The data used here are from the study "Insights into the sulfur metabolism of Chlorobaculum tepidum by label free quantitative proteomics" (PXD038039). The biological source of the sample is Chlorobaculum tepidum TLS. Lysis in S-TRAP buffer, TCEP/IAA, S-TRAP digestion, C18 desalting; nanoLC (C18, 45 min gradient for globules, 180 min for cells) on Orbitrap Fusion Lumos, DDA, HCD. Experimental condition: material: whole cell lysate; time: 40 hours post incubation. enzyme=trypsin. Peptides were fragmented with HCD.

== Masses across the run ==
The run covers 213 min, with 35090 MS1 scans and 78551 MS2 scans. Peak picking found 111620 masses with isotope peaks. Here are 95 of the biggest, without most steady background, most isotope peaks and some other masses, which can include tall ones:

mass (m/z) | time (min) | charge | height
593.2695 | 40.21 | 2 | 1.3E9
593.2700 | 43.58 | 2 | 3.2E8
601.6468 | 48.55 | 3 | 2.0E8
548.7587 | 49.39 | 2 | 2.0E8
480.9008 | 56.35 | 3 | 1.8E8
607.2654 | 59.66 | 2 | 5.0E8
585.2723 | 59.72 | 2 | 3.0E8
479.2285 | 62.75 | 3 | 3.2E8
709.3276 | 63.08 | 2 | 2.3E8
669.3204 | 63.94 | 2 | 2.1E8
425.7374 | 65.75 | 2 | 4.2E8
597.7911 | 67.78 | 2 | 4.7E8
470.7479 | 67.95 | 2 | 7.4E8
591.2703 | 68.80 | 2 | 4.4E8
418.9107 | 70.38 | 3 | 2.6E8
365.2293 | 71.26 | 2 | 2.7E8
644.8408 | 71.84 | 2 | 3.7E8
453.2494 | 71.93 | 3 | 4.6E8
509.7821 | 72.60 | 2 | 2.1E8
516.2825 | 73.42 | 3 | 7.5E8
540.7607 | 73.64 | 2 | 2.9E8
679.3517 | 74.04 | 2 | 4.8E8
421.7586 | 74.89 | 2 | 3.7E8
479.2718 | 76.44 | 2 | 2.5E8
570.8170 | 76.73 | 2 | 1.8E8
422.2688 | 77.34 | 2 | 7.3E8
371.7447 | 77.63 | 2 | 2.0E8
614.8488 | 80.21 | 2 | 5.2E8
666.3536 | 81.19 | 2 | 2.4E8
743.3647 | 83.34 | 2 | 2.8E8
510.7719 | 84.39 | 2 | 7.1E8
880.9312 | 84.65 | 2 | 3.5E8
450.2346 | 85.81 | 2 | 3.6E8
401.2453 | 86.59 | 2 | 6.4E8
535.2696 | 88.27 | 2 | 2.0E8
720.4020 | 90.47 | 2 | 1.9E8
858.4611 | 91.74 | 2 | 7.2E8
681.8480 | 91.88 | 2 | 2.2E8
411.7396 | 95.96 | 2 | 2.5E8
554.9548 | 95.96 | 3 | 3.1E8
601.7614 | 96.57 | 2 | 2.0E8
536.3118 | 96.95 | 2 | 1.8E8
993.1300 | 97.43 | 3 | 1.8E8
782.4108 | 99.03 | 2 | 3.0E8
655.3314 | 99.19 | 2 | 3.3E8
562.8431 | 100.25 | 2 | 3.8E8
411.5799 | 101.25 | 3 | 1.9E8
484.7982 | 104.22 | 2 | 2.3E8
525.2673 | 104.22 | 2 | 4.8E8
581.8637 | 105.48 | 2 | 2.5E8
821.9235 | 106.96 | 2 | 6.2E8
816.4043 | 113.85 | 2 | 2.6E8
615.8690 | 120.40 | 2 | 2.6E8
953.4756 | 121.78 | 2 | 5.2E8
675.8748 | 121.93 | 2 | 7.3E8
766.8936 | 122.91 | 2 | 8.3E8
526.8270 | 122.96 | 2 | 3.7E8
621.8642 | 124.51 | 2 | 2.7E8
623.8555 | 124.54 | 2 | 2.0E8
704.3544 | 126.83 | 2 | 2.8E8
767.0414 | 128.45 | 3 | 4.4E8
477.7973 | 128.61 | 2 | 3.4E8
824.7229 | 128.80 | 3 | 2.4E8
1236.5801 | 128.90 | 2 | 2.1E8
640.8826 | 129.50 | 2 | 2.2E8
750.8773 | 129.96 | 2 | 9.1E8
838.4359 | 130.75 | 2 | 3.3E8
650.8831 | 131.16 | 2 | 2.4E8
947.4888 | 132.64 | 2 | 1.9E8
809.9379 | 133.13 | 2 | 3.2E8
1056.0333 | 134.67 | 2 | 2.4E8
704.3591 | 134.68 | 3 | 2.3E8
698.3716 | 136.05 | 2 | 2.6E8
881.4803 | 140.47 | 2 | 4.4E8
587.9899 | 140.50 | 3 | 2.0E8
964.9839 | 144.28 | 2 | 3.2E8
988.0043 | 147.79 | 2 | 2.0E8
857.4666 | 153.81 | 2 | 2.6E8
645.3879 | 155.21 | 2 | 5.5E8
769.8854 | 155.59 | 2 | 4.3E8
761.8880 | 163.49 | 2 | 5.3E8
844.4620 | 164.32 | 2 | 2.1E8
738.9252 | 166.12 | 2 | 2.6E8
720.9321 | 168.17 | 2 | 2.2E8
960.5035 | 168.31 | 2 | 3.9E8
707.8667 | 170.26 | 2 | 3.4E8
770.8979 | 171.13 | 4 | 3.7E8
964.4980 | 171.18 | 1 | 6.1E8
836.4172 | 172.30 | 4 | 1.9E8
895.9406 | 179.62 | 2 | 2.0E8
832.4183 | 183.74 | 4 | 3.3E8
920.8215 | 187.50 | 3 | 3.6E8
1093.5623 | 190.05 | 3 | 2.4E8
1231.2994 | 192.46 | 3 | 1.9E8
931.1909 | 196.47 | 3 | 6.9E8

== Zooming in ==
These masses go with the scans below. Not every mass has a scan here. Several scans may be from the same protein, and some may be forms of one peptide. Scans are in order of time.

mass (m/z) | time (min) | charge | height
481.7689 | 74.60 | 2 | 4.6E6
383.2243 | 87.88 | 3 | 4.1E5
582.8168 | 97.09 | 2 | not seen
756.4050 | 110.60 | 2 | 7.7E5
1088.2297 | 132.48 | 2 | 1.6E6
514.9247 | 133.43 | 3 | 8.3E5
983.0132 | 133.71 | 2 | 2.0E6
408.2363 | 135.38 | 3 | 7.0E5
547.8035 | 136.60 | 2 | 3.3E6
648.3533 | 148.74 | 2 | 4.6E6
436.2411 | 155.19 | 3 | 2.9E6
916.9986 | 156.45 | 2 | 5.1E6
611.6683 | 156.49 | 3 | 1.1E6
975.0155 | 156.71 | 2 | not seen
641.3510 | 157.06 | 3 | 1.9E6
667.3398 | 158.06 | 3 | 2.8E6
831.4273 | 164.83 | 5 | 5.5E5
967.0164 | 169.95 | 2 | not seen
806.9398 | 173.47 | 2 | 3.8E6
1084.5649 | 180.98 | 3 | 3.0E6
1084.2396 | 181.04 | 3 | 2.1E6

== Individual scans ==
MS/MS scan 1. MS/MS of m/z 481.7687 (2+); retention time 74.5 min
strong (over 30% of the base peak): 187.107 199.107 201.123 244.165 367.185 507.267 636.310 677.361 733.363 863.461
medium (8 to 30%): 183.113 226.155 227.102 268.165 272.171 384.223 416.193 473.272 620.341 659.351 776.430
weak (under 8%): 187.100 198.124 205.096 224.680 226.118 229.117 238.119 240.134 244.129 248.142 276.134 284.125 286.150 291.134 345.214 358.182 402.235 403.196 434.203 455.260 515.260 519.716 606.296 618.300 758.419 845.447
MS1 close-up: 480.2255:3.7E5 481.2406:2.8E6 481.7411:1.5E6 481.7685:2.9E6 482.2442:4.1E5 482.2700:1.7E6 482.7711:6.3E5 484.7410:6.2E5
Ion assignments: 244.17 (y_2) | 345.21 (y_3) | 402.24 (y_4) | 473.27 (y_5) | 620.34 (y_6) | 677.36 (y_7) | 776.43 (y_8) | 863.46 (y_9) | 187.11 (b_2) | 226.16 (y_2-H2O) | 384.22 (y_4-H2O) | 455.26 (y_5-H2O) | 659.35 (y_7-H2O) | 758.42 (y_8-H2O) | 845.45 (y_9-H2O) | 268.17 (b_3-H2O) | 226.12 (int SVG-H2O) | 244.13 (int SVG) | 276.13 (int GFA)
Assignment: VSVGFAGTPK
Match confidence: very high, 99%
Protein: Adenylate cyclase (CT1059, Q8KDJ1)

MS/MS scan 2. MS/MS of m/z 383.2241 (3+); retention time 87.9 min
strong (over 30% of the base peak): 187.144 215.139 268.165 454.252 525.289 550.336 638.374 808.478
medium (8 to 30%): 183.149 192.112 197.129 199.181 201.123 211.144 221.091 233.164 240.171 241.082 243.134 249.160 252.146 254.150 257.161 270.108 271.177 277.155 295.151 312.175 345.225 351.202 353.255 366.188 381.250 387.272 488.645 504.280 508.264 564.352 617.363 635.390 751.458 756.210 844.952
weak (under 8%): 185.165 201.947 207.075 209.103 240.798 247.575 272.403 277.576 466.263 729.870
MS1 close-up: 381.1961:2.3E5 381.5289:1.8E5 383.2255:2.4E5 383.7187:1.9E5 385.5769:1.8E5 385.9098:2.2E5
Ion assignments: 312.18 (y_2) | 192.11 (y_3^2) | 454.25 (y_4) | 525.29 (y_5) | 638.37 (y_6) | 751.46 (y_7) | 808.48 (y_8) | 243.13 (b_2) | 295.15 (y_2-NH3) | 366.19 (y_3-NH3) | 508.26 (y_5-NH3) | 215.14 (a_2) | 209.10 (int AH) | 268.17 (int PGL) | 381.25 (int PGLL)
Assignment: IEPGLLAAAHR
Match confidence: very high, 99%
Protein: Mg-protoporphyrin IX chelatase (CT0421, Q8KFA6)

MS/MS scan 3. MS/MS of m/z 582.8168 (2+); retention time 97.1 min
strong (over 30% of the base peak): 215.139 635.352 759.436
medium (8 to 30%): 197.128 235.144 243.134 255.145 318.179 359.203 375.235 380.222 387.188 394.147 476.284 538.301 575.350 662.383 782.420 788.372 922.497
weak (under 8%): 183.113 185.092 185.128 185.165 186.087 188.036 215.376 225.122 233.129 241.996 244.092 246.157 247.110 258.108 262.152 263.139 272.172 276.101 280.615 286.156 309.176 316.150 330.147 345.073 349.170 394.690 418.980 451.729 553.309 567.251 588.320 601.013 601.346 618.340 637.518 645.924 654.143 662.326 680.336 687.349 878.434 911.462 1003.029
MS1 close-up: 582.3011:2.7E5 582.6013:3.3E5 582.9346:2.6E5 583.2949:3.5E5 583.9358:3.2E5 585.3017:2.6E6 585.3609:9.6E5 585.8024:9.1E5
Ion assignments: 262.15 (y_2) | 375.24 (y_3) | 476.28 (y_4) | 575.35 (y_5) | 662.38 (y_6) | 759.44 (y_7) | 380.22 (y_7^2) | 922.50 (y_8) | 243.13 (b_2) | 225.12 (b_2-H2O) | 215.14 (a_2) | 185.09 (int PS)
Assignment: ELYPSVTISR
Match confidence: very high, 99%
Protein: Mg-protoporphyrin IX chelatase (CT0421, Q8KFA6)

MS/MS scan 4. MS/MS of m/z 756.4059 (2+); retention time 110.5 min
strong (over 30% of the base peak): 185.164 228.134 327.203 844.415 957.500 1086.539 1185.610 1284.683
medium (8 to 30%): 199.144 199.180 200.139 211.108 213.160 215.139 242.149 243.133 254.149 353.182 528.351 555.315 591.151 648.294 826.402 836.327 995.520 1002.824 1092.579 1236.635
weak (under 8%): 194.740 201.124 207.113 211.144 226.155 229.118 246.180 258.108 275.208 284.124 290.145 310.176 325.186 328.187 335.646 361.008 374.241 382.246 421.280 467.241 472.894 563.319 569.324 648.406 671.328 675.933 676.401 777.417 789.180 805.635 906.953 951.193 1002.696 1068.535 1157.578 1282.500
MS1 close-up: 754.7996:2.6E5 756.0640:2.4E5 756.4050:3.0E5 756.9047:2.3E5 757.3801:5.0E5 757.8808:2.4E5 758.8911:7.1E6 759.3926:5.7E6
Ion assignments: 290.15 (y_2) | 648.29 (y_6) | 844.42 (y_8) | 957.50 (y_9) | 1086.54 (y_10) | 1185.61 (y_11) | 1284.68 (y_12) | 228.13 (b_2) | 327.20 (b_3) | 555.32 (b_5) | 826.40 (y_8-H2O) | 1068.54 (y_10-H2O) | 211.11 (b_2-NH3) | 310.18 (b_3-NH3) | 200.14 (a_2) | 199.14 (int VV) | 201.12 (int VE-CO) | 211.14 (int LP) | 215.14 (int EL-CO) | 229.12 (int VE) | 243.13 (int EL) | 254.15 (int PVG) | 325.19 (int PVGA) | 328.19 (int VVE)
Assignment: VQVVELPVGATEDR
Match confidence: very high, 99%
Protein: Mg-protoporphyrin IX chelatase (CT0421, Q8KFA6)

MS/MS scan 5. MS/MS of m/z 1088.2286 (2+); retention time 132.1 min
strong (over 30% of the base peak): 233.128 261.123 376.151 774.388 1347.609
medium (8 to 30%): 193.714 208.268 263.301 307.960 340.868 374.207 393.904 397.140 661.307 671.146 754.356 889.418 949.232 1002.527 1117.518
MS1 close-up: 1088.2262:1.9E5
Ion assignments: -
Assignment: not identified
Part of the spectrum fits: YDPYINVDPGTM[Oxidation]SPYQHGEVYVTDDGAETDLDLGHYER, charge 4, m/z 1087.73; its peaks: 376.15 (b_3) | 661.31 (y_5) | 774.39 (y_6) | 889.42 (y_7) | 1347.61 (y_11)

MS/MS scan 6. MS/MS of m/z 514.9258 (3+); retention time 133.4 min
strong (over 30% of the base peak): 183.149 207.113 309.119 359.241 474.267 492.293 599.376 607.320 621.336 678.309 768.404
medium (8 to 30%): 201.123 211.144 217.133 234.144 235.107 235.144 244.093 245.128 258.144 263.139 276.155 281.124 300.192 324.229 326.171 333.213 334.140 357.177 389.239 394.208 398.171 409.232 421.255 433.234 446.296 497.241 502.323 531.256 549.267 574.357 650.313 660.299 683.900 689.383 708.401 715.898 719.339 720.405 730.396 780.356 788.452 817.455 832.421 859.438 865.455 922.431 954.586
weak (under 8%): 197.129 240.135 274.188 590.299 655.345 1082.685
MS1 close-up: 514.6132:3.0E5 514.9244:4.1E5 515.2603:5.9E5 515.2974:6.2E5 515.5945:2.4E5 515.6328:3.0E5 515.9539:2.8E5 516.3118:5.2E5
Ion assignments: 359.24 (y_3) | 474.27 (y_4) | 621.34 (y_5) | 768.40 (y_6) | 865.46 (y_7) | 433.23 (y_7^2) | 549.27 (b_5) | 678.31 (b_6) | 922.43 (b_8) | 531.26 (b_5-H2O) | 660.30 (b_6-H2O) | 650.31 (a_6) | 334.14 (int FDA)
Assignment: KFGSEEPFFDAIR
Match confidence: very high, 99%
Protein: Adenylate cyclase (CT1059, Q8KDJ1)

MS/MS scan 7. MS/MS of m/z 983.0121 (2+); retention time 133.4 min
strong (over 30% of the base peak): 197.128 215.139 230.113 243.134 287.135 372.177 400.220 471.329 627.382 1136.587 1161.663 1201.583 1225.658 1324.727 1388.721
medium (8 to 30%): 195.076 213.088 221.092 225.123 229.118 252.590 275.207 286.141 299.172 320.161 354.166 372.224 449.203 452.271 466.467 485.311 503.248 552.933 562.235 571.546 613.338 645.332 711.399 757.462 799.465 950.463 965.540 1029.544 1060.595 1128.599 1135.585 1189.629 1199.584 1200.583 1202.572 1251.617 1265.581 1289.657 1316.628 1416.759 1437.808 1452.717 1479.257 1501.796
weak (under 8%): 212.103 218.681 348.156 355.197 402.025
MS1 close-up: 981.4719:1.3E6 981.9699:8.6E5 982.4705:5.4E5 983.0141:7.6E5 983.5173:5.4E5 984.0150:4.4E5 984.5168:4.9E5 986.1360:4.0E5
Ion assignments: 627.38 (y_5) | 799.47 (y_7) | 1289.66 (y_11) | 645.33 (y_11^2) | 1452.72 (y_12) | 230.11 (b_2) | 287.14 (b_3) | 400.22 (b_4) | 711.40 (y_6-NH3) | 1029.54 (y_9-CH4SO) | 1225.66 (y_11-CH4SO) | 1388.72 (y_12-CH4SO) | 212.10 (b_2-H2O) | 213.09 (b_2-NH3) | 372.22 (a_4)
Assignment: TQGIIYPVM[Oxidation]M[Oxidation]ATPELIR
Match confidence: high, 90%
Protein: Thiol:disulfide interchange protein, thioredoxin family protein (CT2233, Q8KAD0)

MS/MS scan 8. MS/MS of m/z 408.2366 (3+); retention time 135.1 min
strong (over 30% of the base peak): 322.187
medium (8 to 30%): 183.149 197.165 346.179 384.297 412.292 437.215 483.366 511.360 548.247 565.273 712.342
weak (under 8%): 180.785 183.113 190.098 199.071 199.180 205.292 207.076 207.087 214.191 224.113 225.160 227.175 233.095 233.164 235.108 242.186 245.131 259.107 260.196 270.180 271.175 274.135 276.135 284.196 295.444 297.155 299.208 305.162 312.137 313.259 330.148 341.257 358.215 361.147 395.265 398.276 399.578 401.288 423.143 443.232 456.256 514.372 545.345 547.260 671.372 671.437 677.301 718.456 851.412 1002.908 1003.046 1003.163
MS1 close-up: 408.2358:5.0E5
Ion assignments: 322.19 (y_2) | 437.22 (y_3) | 565.27 (y_4) | 712.34 (y_5) | 242.19 (b_2) | 299.21 (b_3) | 412.29 (b_4) | 511.36 (b_5) | 305.16 (y_2-NH3) | 547.26 (y_4-H2O) | 548.25 (y_4-NH3) | 274.14 (y_4-H2O^2) | 225.16 (b_2-NH3) | 395.27 (b_4-NH3) | 214.19 (a_2) | 384.30 (a_4) | 483.37 (a_5) | 270.18 (int GIV) | 276.14 (int FQ) | 284.20 (int LGI)
Assignment: KLGIVFQDFR
Match confidence: very high, 99%
Protein: Cell division ATP-binding protein FtsE (ftsE, Q8KEU2)

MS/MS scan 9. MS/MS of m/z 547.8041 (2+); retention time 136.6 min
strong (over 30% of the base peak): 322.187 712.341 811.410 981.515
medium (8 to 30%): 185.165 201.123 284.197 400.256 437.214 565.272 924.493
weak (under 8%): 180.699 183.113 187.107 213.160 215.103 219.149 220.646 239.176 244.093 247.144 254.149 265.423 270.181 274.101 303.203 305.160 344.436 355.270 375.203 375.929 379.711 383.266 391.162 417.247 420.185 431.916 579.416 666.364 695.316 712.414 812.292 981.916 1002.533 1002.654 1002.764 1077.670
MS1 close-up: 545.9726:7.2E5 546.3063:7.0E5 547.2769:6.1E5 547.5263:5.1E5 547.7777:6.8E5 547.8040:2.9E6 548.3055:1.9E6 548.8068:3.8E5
Against scan 8, the neutral mass is about 128.09 Da lighter. The peaks in common include that scan's y_2, y_3, y_4 and y_5. Moved by the same mass: that scan's b_4 to 284.20 (b_3 here), b_5 to 383.27 (b_4 here).
Ion assignments: 322.19 (y_2) | 437.21 (y_3) | 565.27 (y_4) | 712.34 (y_5) | 811.41 (y_6) | 924.49 (y_7) | 981.52 (y_8) | 284.20 (b_3) | 383.27 (b_4) | 305.16 (y_2-NH3) | 420.19 (y_3-NH3) | 695.32 (y_5-NH3) | 355.27 (a_4) | 185.17 (int IV-CO) | 213.16 (int IV) | 219.15 (int VF-CO) | 244.09 (int QD) | 247.14 (int VF) | 270.18 (int GIV) | 375.20 (int VFQ) | 391.16 (int FQD) | 417.25 (int GIVF)
Assignment: LGIVFQDFR
Match confidence: very high, 99%
Protein: Cell division ATP-binding protein FtsE (ftsE, Q8KEU2)

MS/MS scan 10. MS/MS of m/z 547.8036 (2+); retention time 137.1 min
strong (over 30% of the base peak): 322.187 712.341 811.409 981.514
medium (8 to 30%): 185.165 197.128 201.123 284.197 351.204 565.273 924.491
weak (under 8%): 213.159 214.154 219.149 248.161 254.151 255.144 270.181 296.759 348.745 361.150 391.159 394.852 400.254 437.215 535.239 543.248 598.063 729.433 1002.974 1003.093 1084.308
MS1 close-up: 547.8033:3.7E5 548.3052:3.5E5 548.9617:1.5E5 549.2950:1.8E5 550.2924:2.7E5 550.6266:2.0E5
The same precursor as scan 9. The peaks in common include that scan's b_3, y_2, y_3, y_4, y_5, y_6, y_7 and y_8.
Ion assignments: 322.19 (y_2) | 437.22 (y_3) | 565.27 (y_4) | 712.34 (y_5) | 811.41 (y_6) | 924.49 (y_7) | 981.51 (y_8) | 284.20 (b_3) | 185.17 (int IV-CO) | 213.16 (int IV) | 270.18 (int GIV) | 391.16 (int FQD)
Assignment: LGIVFQDFR
Match confidence: very high, 99%
Protein: Cell division ATP-binding protein FtsE (ftsE, Q8KEU2)

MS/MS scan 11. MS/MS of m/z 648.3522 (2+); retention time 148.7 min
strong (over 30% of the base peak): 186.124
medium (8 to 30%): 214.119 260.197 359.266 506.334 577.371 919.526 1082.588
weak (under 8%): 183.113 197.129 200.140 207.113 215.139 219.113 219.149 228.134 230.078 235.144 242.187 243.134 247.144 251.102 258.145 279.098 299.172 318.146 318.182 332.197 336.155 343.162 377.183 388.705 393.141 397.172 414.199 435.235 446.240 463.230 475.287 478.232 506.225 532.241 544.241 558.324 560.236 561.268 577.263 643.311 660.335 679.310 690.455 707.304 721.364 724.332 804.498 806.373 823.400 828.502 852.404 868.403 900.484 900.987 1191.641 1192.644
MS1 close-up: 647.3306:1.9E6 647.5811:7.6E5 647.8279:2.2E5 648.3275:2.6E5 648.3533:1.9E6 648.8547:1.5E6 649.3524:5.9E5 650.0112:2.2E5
Ion assignments: 260.20 (y_2) | 359.27 (y_3) | 506.33 (y_4) | 577.37 (y_5) | 690.46 (y_6) | 804.50 (y_7) | 919.53 (y_8) | 1082.59 (y_9) | 214.12 (b_2) | 377.18 (b_3) | 242.19 (y_2-H2O) | 186.12 (a_2) | 200.14 (int NL-CO) | 219.11 (int AF) | 219.15 (int FV-CO) | 228.13 (int NL) | 230.08 (int DN) | 247.14 (int FV) | 251.10 (int YD-CO) | 279.10 (int YD) | 299.17 (int NLA) | 318.18 (int AFV) | 332.20 (int LAF) | 343.16 (int DNL) | 393.14 (int YDN) | 414.20 (int DNLA) | 446.24 (int NLAF) | 506.23 (int YDNL)
Assignment: NVYDNLAFVLK
Match confidence: very high, 99%
Protein: Cell division ATP-binding protein FtsE (ftsE, Q8KEU2)

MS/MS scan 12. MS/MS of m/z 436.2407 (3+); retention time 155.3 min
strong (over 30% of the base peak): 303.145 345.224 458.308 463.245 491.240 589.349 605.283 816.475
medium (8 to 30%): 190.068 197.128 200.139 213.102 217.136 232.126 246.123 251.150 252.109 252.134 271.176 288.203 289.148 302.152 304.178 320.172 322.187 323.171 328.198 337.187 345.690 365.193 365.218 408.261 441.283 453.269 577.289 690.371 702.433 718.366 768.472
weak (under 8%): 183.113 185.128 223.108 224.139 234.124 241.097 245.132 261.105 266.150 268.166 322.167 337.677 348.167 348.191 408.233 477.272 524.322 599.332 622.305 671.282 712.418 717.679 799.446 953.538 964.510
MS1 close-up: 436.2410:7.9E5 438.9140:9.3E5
Ion assignments: -
Assignment: no peptide assigned

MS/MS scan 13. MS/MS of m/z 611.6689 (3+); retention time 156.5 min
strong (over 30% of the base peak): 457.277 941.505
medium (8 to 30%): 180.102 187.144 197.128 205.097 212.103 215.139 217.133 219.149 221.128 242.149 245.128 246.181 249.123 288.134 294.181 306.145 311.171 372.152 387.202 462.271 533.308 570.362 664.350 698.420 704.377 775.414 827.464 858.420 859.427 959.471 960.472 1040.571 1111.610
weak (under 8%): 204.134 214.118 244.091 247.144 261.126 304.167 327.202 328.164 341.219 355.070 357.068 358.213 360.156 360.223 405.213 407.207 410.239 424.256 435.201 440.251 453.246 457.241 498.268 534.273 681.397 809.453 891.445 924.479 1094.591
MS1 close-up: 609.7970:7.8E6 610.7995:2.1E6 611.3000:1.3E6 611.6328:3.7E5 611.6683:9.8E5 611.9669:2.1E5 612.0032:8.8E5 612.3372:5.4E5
Ion assignments: 246.18 (y_2) | 360.22 (y_3) | 457.28 (y_4) | 570.36 (y_5) | 698.42 (y_6) | 827.46 (y_7) | 941.51 (y_8) | 1040.57 (y_9) | 1111.61 (y_10) | 205.10 (b_2) | 306.15 (b_3) | 440.25 (y_4-NH3) | 681.40 (y_6-NH3) | 809.45 (y_7-H2O) | 924.48 (y_8-NH3) | 1094.59 (y_10-NH3) | 288.13 (b_3-H2O) | 435.20 (b_4-H2O) | 534.27 (b_5-H2O) | 704.38 (b_7-H2O) | 775.41 (b_8-H2O) | 212.10 (int PN) | 214.12 (int VN) | 219.15 (int FV-CO) | 221.13 (int FT-CO) | 242.15 (int QL) | 244.09 (int NE) | 247.14 (int FV) | 249.12 (int FT) | 304.17 (int FVG) | 311.17 (int PNV) | 341.22 (int VGIA) | 372.15 (int NEQ) | 405.21 (int TFVG) | 424.26 (int LPNV) | 453.25 (int QLPN)
Assignment: GFTFVGIAVNEQLPNVK
Match confidence: very high, 99%
Protein: Thiol:disulfide interchange protein, thioredoxin family protein (CT2233, Q8KAD0)

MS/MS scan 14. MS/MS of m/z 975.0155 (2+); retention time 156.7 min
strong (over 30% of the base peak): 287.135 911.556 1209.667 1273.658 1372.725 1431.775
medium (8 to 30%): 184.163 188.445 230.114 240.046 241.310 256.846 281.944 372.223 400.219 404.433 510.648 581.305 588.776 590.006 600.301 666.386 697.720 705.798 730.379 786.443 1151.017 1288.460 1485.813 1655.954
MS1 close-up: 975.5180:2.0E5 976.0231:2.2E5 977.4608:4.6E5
Relative to scan 7, the neutral mass is about 15.99 Da lighter. Recurring here: that scan's b_2, b_3 and b_4. Shifted by that mass: that scan's y_11 to 1273.66.
Ion assignments: 1273.66 (y_11) | 230.11 (b_2) | 287.14 (b_3) | 400.22 (b_4) | 1209.67 (y_11-CH4SO) | 1372.73 (y_12-CH4SO) | 1485.81 (y_13-CH4SO) | 372.22 (a_4)
Assignment: TQGIIYPVMM[Oxidation]ATPELIR
Match confidence: low, 50%
Alternatives: TQGIIYPVM[Oxidation]MATPELIR (low, 40%)
The fragments leave the site open.
Protein: Thiol:disulfide interchange protein, thioredoxin family protein (CT2233, Q8KAD0)

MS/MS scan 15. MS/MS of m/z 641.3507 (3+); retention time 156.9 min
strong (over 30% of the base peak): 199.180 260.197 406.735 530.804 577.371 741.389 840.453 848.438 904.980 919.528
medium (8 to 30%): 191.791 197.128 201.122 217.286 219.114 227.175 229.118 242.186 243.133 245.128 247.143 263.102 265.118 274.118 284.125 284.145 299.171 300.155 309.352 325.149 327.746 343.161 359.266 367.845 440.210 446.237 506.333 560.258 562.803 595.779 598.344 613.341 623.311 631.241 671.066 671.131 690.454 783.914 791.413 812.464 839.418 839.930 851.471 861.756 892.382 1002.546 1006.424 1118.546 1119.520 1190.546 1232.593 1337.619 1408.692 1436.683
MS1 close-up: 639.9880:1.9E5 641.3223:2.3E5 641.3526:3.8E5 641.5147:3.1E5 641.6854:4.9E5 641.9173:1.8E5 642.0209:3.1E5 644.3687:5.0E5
Compared with scan 11, the neutral mass is about 626.34 Da heavier. The peaks in common include scan 11's y_2, y_3, y_4, y_5, y_6 and y_8. Shifted by that mass: that scan's b_2 to 840.45 (b_7 here).
Ion assignments: 260.20 (y_2) | 359.27 (y_3) | 506.33 (y_4) | 577.37 (y_5) | 690.45 (y_6) | 919.53 (y_8) | 783.91 (y_13^2) | 848.44 (y_14^2) | 904.98 (y_15^2) | 227.18 (b_2) | 741.39 (b_6) | 840.45 (b_7) | 1118.55 (b_9) | 1232.59 (b_10) | 242.19 (y_2-H2O) | 839.93 (y_14-NH3^2) | 199.18 (a_2) | 812.46 (a_7) | 219.11 (int AF) | 243.13 (int LE) | 247.14 (int FV) | 299.17 (int NLA) | 343.16 (int DNL) | 446.24 (int NLAF)
Assignment: LLEDRNVYDNLAFVLK
Match confidence: very high, 99%
Protein: Cell division ATP-binding protein FtsE (ftsE, Q8KEU2)

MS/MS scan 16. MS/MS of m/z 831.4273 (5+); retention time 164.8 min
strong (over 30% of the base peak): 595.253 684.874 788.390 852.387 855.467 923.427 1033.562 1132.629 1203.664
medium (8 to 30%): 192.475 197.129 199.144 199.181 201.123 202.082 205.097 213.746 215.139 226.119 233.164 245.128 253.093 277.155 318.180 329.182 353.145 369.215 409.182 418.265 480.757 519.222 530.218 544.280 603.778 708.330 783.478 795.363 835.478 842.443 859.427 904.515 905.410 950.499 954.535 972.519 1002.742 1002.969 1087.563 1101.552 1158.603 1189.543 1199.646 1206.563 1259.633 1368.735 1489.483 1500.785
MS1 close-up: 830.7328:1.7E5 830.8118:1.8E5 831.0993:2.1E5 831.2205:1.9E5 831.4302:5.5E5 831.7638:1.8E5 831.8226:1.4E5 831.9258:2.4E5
Ion assignments: -
Assignment: no confident match
Part of the spectrum fits: SNEQAVEMILEGITK, charge 2, m/z 831.42; its peaks: 202.08 (b_2) | 418.27 (y_4) | 530.22 (b_5) | 904.52 (y_8) | 1033.56 (y_9) | 1132.63 (y_10) | 1203.66 (y_11)

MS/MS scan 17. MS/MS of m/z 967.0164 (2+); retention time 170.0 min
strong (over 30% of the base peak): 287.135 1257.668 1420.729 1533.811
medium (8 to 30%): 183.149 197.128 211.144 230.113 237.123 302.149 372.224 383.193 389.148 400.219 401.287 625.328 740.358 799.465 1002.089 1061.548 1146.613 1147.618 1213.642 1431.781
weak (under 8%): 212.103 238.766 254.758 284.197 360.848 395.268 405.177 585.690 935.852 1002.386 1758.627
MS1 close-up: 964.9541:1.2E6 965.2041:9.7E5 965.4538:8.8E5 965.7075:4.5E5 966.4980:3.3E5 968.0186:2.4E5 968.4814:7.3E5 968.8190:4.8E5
Against scan 7, this peptide measures about 31.99 Da lighter. The peaks in common include scan 7's b_2, b_3, b_4 and y_7. Moved by the same mass: scan 7's y_11 to 1257.67, y_12 to 1420.73.
Ion assignments: 401.29 (y_3) | 799.47 (y_7) | 1061.55 (y_9) | 1257.67 (y_11) | 1420.73 (y_12) | 1533.81 (y_13) | 230.11 (b_2) | 287.14 (b_3) | 400.22 (b_4) | 212.10 (b_2-H2O) | 383.19 (b_4-NH3) | 372.22 (a_4) | 197.13 (int PV) | 284.20 (int GII)
Assignment: TQGIIYPVMMATPELIR
Match confidence: very high, 99%
Protein: Thiol:disulfide interchange protein, thioredoxin family protein (CT2233, Q8KAD0)

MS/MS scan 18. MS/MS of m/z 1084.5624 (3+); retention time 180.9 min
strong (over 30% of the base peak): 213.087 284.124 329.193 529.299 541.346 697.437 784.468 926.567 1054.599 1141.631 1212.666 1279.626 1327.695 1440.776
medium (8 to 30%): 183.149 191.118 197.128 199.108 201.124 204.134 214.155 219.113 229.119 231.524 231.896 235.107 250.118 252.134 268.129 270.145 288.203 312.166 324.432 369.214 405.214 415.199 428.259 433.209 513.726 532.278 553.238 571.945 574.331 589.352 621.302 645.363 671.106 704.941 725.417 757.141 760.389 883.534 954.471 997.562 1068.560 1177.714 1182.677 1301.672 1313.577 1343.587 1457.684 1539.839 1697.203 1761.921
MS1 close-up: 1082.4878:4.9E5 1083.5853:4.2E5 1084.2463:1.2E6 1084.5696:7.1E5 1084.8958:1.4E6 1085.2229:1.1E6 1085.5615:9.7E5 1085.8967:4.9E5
Ion assignments: 329.19 (y_3) | 428.26 (y_4) | 541.35 (y_5) | 697.44 (y_7) | 784.47 (y_8) | 883.53 (y_9) | 1054.60 (y_11) | 1141.63 (y_12) | 1212.67 (y_13) | 1327.70 (y_14) | 1440.78 (y_15) | 1539.84 (y_16) | 219.11 (b_2) | 553.24 (b_5) | 1279.63 (b_13) | 312.17 (y_3-NH3) | 191.12 (a_2) | 199.11 (int PT) | 201.12 (int ID-CO) | 229.12 (int ID) | 235.11 (int SF) | 369.21 (int TGIP) | 433.21 (int PTSF) | 532.28 (int PTSFV) | 645.36 (int PTSFVI)
Assignment: AFNGYIDGGITGIPTSFVIDASGNVSGVIVGPR selected as M+1
Match confidence: very high, 99%
Protein: Thiol:disulfide interchange protein, thioredoxin family protein (CT2233, Q8KAD0)

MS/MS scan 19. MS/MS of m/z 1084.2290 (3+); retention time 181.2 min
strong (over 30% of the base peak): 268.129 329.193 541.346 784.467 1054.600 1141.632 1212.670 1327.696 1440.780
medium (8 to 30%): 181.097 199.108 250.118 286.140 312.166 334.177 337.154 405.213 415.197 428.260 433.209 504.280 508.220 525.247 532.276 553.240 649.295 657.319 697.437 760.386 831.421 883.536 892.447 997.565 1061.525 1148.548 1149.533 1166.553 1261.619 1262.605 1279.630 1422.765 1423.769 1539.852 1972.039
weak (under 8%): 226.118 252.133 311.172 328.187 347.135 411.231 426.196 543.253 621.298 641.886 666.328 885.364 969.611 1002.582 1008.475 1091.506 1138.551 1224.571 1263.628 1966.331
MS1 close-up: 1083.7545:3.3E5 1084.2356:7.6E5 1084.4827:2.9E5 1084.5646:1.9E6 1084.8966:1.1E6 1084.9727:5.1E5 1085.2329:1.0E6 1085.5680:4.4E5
Ion assignments: 329.19 (y_3) | 428.26 (y_4) | 541.35 (y_5) | 697.44 (y_7) | 784.47 (y_8) | 883.54 (y_9) | 1054.60 (y_11) | 1141.63 (y_12) | 1212.67 (y_13) | 1327.70 (y_14) | 1440.78 (y_15) | 1539.85 (y_16) | 1972.04 (y_20) | 553.24 (b_5) | 666.33 (b_6) | 1008.48 (b_10) | 1166.55 (b_12) | 1279.63 (b_13) | 312.17 (y_3-NH3) | 411.23 (y_4-NH3) | 1422.77 (y_15-H2O) | 649.30 (b_6-NH3) | 1091.51 (b_11-H2O) | 1261.62 (b_13-H2O) | 1262.61 (b_13-NH3) | 525.25 (a_5) | 1138.55 (a_12) | 181.10 (int PT-H2O) | 199.11 (int PT) | 286.14 (int IDG) | 328.19 (int VID) | 334.18 (int GYI) | 433.21 (int PTSF) | 532.28 (int PTSFV) | 1423.77 (y_15-H2O isotope)
Assignment: AFNGYIDGGITGIPTSFVIDASGNVSGVIVGPR
Match confidence: very high, 99%
Protein: Thiol:disulfide interchange protein, thioredoxin family protein (CT2233, Q8KAD0)

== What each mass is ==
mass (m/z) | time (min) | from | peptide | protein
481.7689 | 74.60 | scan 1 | VSVGFAGTPK | Adenylate cyclase (Q8KDJ1)
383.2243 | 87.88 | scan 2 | IEPGLLAAAHR | Mg-protoporphyrin IX chelatase (Q8KFA6)
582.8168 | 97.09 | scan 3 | ELYPSVTISR | Mg-protoporphyrin IX chelatase (Q8KFA6)
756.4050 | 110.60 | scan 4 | VQVVELPVGATEDR | Mg-protoporphyrin IX chelatase (Q8KFA6)
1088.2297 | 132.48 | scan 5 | unlabelled | -
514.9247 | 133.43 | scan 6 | KFGSEEPFFDAIR | Adenylate cyclase (Q8KDJ1)
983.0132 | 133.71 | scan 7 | TQGIIYPVM[Oxidation]M[Oxidation]ATPELIR | Thiol:disulfide interchange protein, thioredoxin family protein (Q8KAD0)
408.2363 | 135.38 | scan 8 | KLGIVFQDFR | ftsE
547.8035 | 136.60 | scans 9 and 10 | LGIVFQDFR | ftsE
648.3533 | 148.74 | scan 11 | NVYDNLAFVLK | ftsE
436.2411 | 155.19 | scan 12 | unlabelled | -
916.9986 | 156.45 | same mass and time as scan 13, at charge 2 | GFTFVGIAVNEQLPNVK | Thiol:disulfide interchange protein, thioredoxin family protein (Q8KAD0)
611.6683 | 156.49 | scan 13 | GFTFVGIAVNEQLPNVK | Thiol:disulfide interchange protein, thioredoxin family protein (Q8KAD0)
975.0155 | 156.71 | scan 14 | TQGIIYPVMM[Oxidation]ATPELIR (site uncertain) | Thiol:disulfide interchange protein, thioredoxin family protein (Q8KAD0)
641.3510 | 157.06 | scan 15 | LLEDRNVYDNLAFVLK | ftsE
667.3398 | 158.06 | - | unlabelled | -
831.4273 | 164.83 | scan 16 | unlabelled | -
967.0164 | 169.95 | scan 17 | TQGIIYPVMMATPELIR | Thiol:disulfide interchange protein, thioredoxin family protein (Q8KAD0)
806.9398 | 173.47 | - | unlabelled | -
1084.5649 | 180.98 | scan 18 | AFNGYIDGGITGIPTSFVIDASGNVSGVIVGPR selected as M+1 | Thiol:disulfide interchange protein, thioredoxin family protein (Q8KAD0)
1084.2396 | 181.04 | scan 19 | AFNGYIDGGITGIPTSFVIDASGNVSGVIVGPR | Thiol:disulfide interchange protein, thioredoxin family protein (Q8KAD0)

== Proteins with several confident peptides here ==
- Scans 1 and 6: 2 peptides of Adenylate cyclase (CT1059, Q8KDJ1). These scans cover residues 123-135 and 159-168 of its 288 residues.
- Scans 2, 3 and 4: 3 peptides of Mg-protoporphyrin IX chelatase (CT0421, Q8KFA6). These scans cover residues 101-114, 132-142 and 258-267 of its 347 residues.
- Scans 7, 13, 14, 17, 18 and 19: 3 peptides of Thiol:disulfide interchange protein, thioredoxin family protein (CT2233, Q8KAD0). These scans cover residues 88-104 and 109-158 of its 178 residues.
- Scans 8, 9, 10, 11 and 15: 4 peptides of Cell division ATP-binding protein FtsE (ftsE, Q8KEU2). These scans cover residues 79-104 of its 239 residues.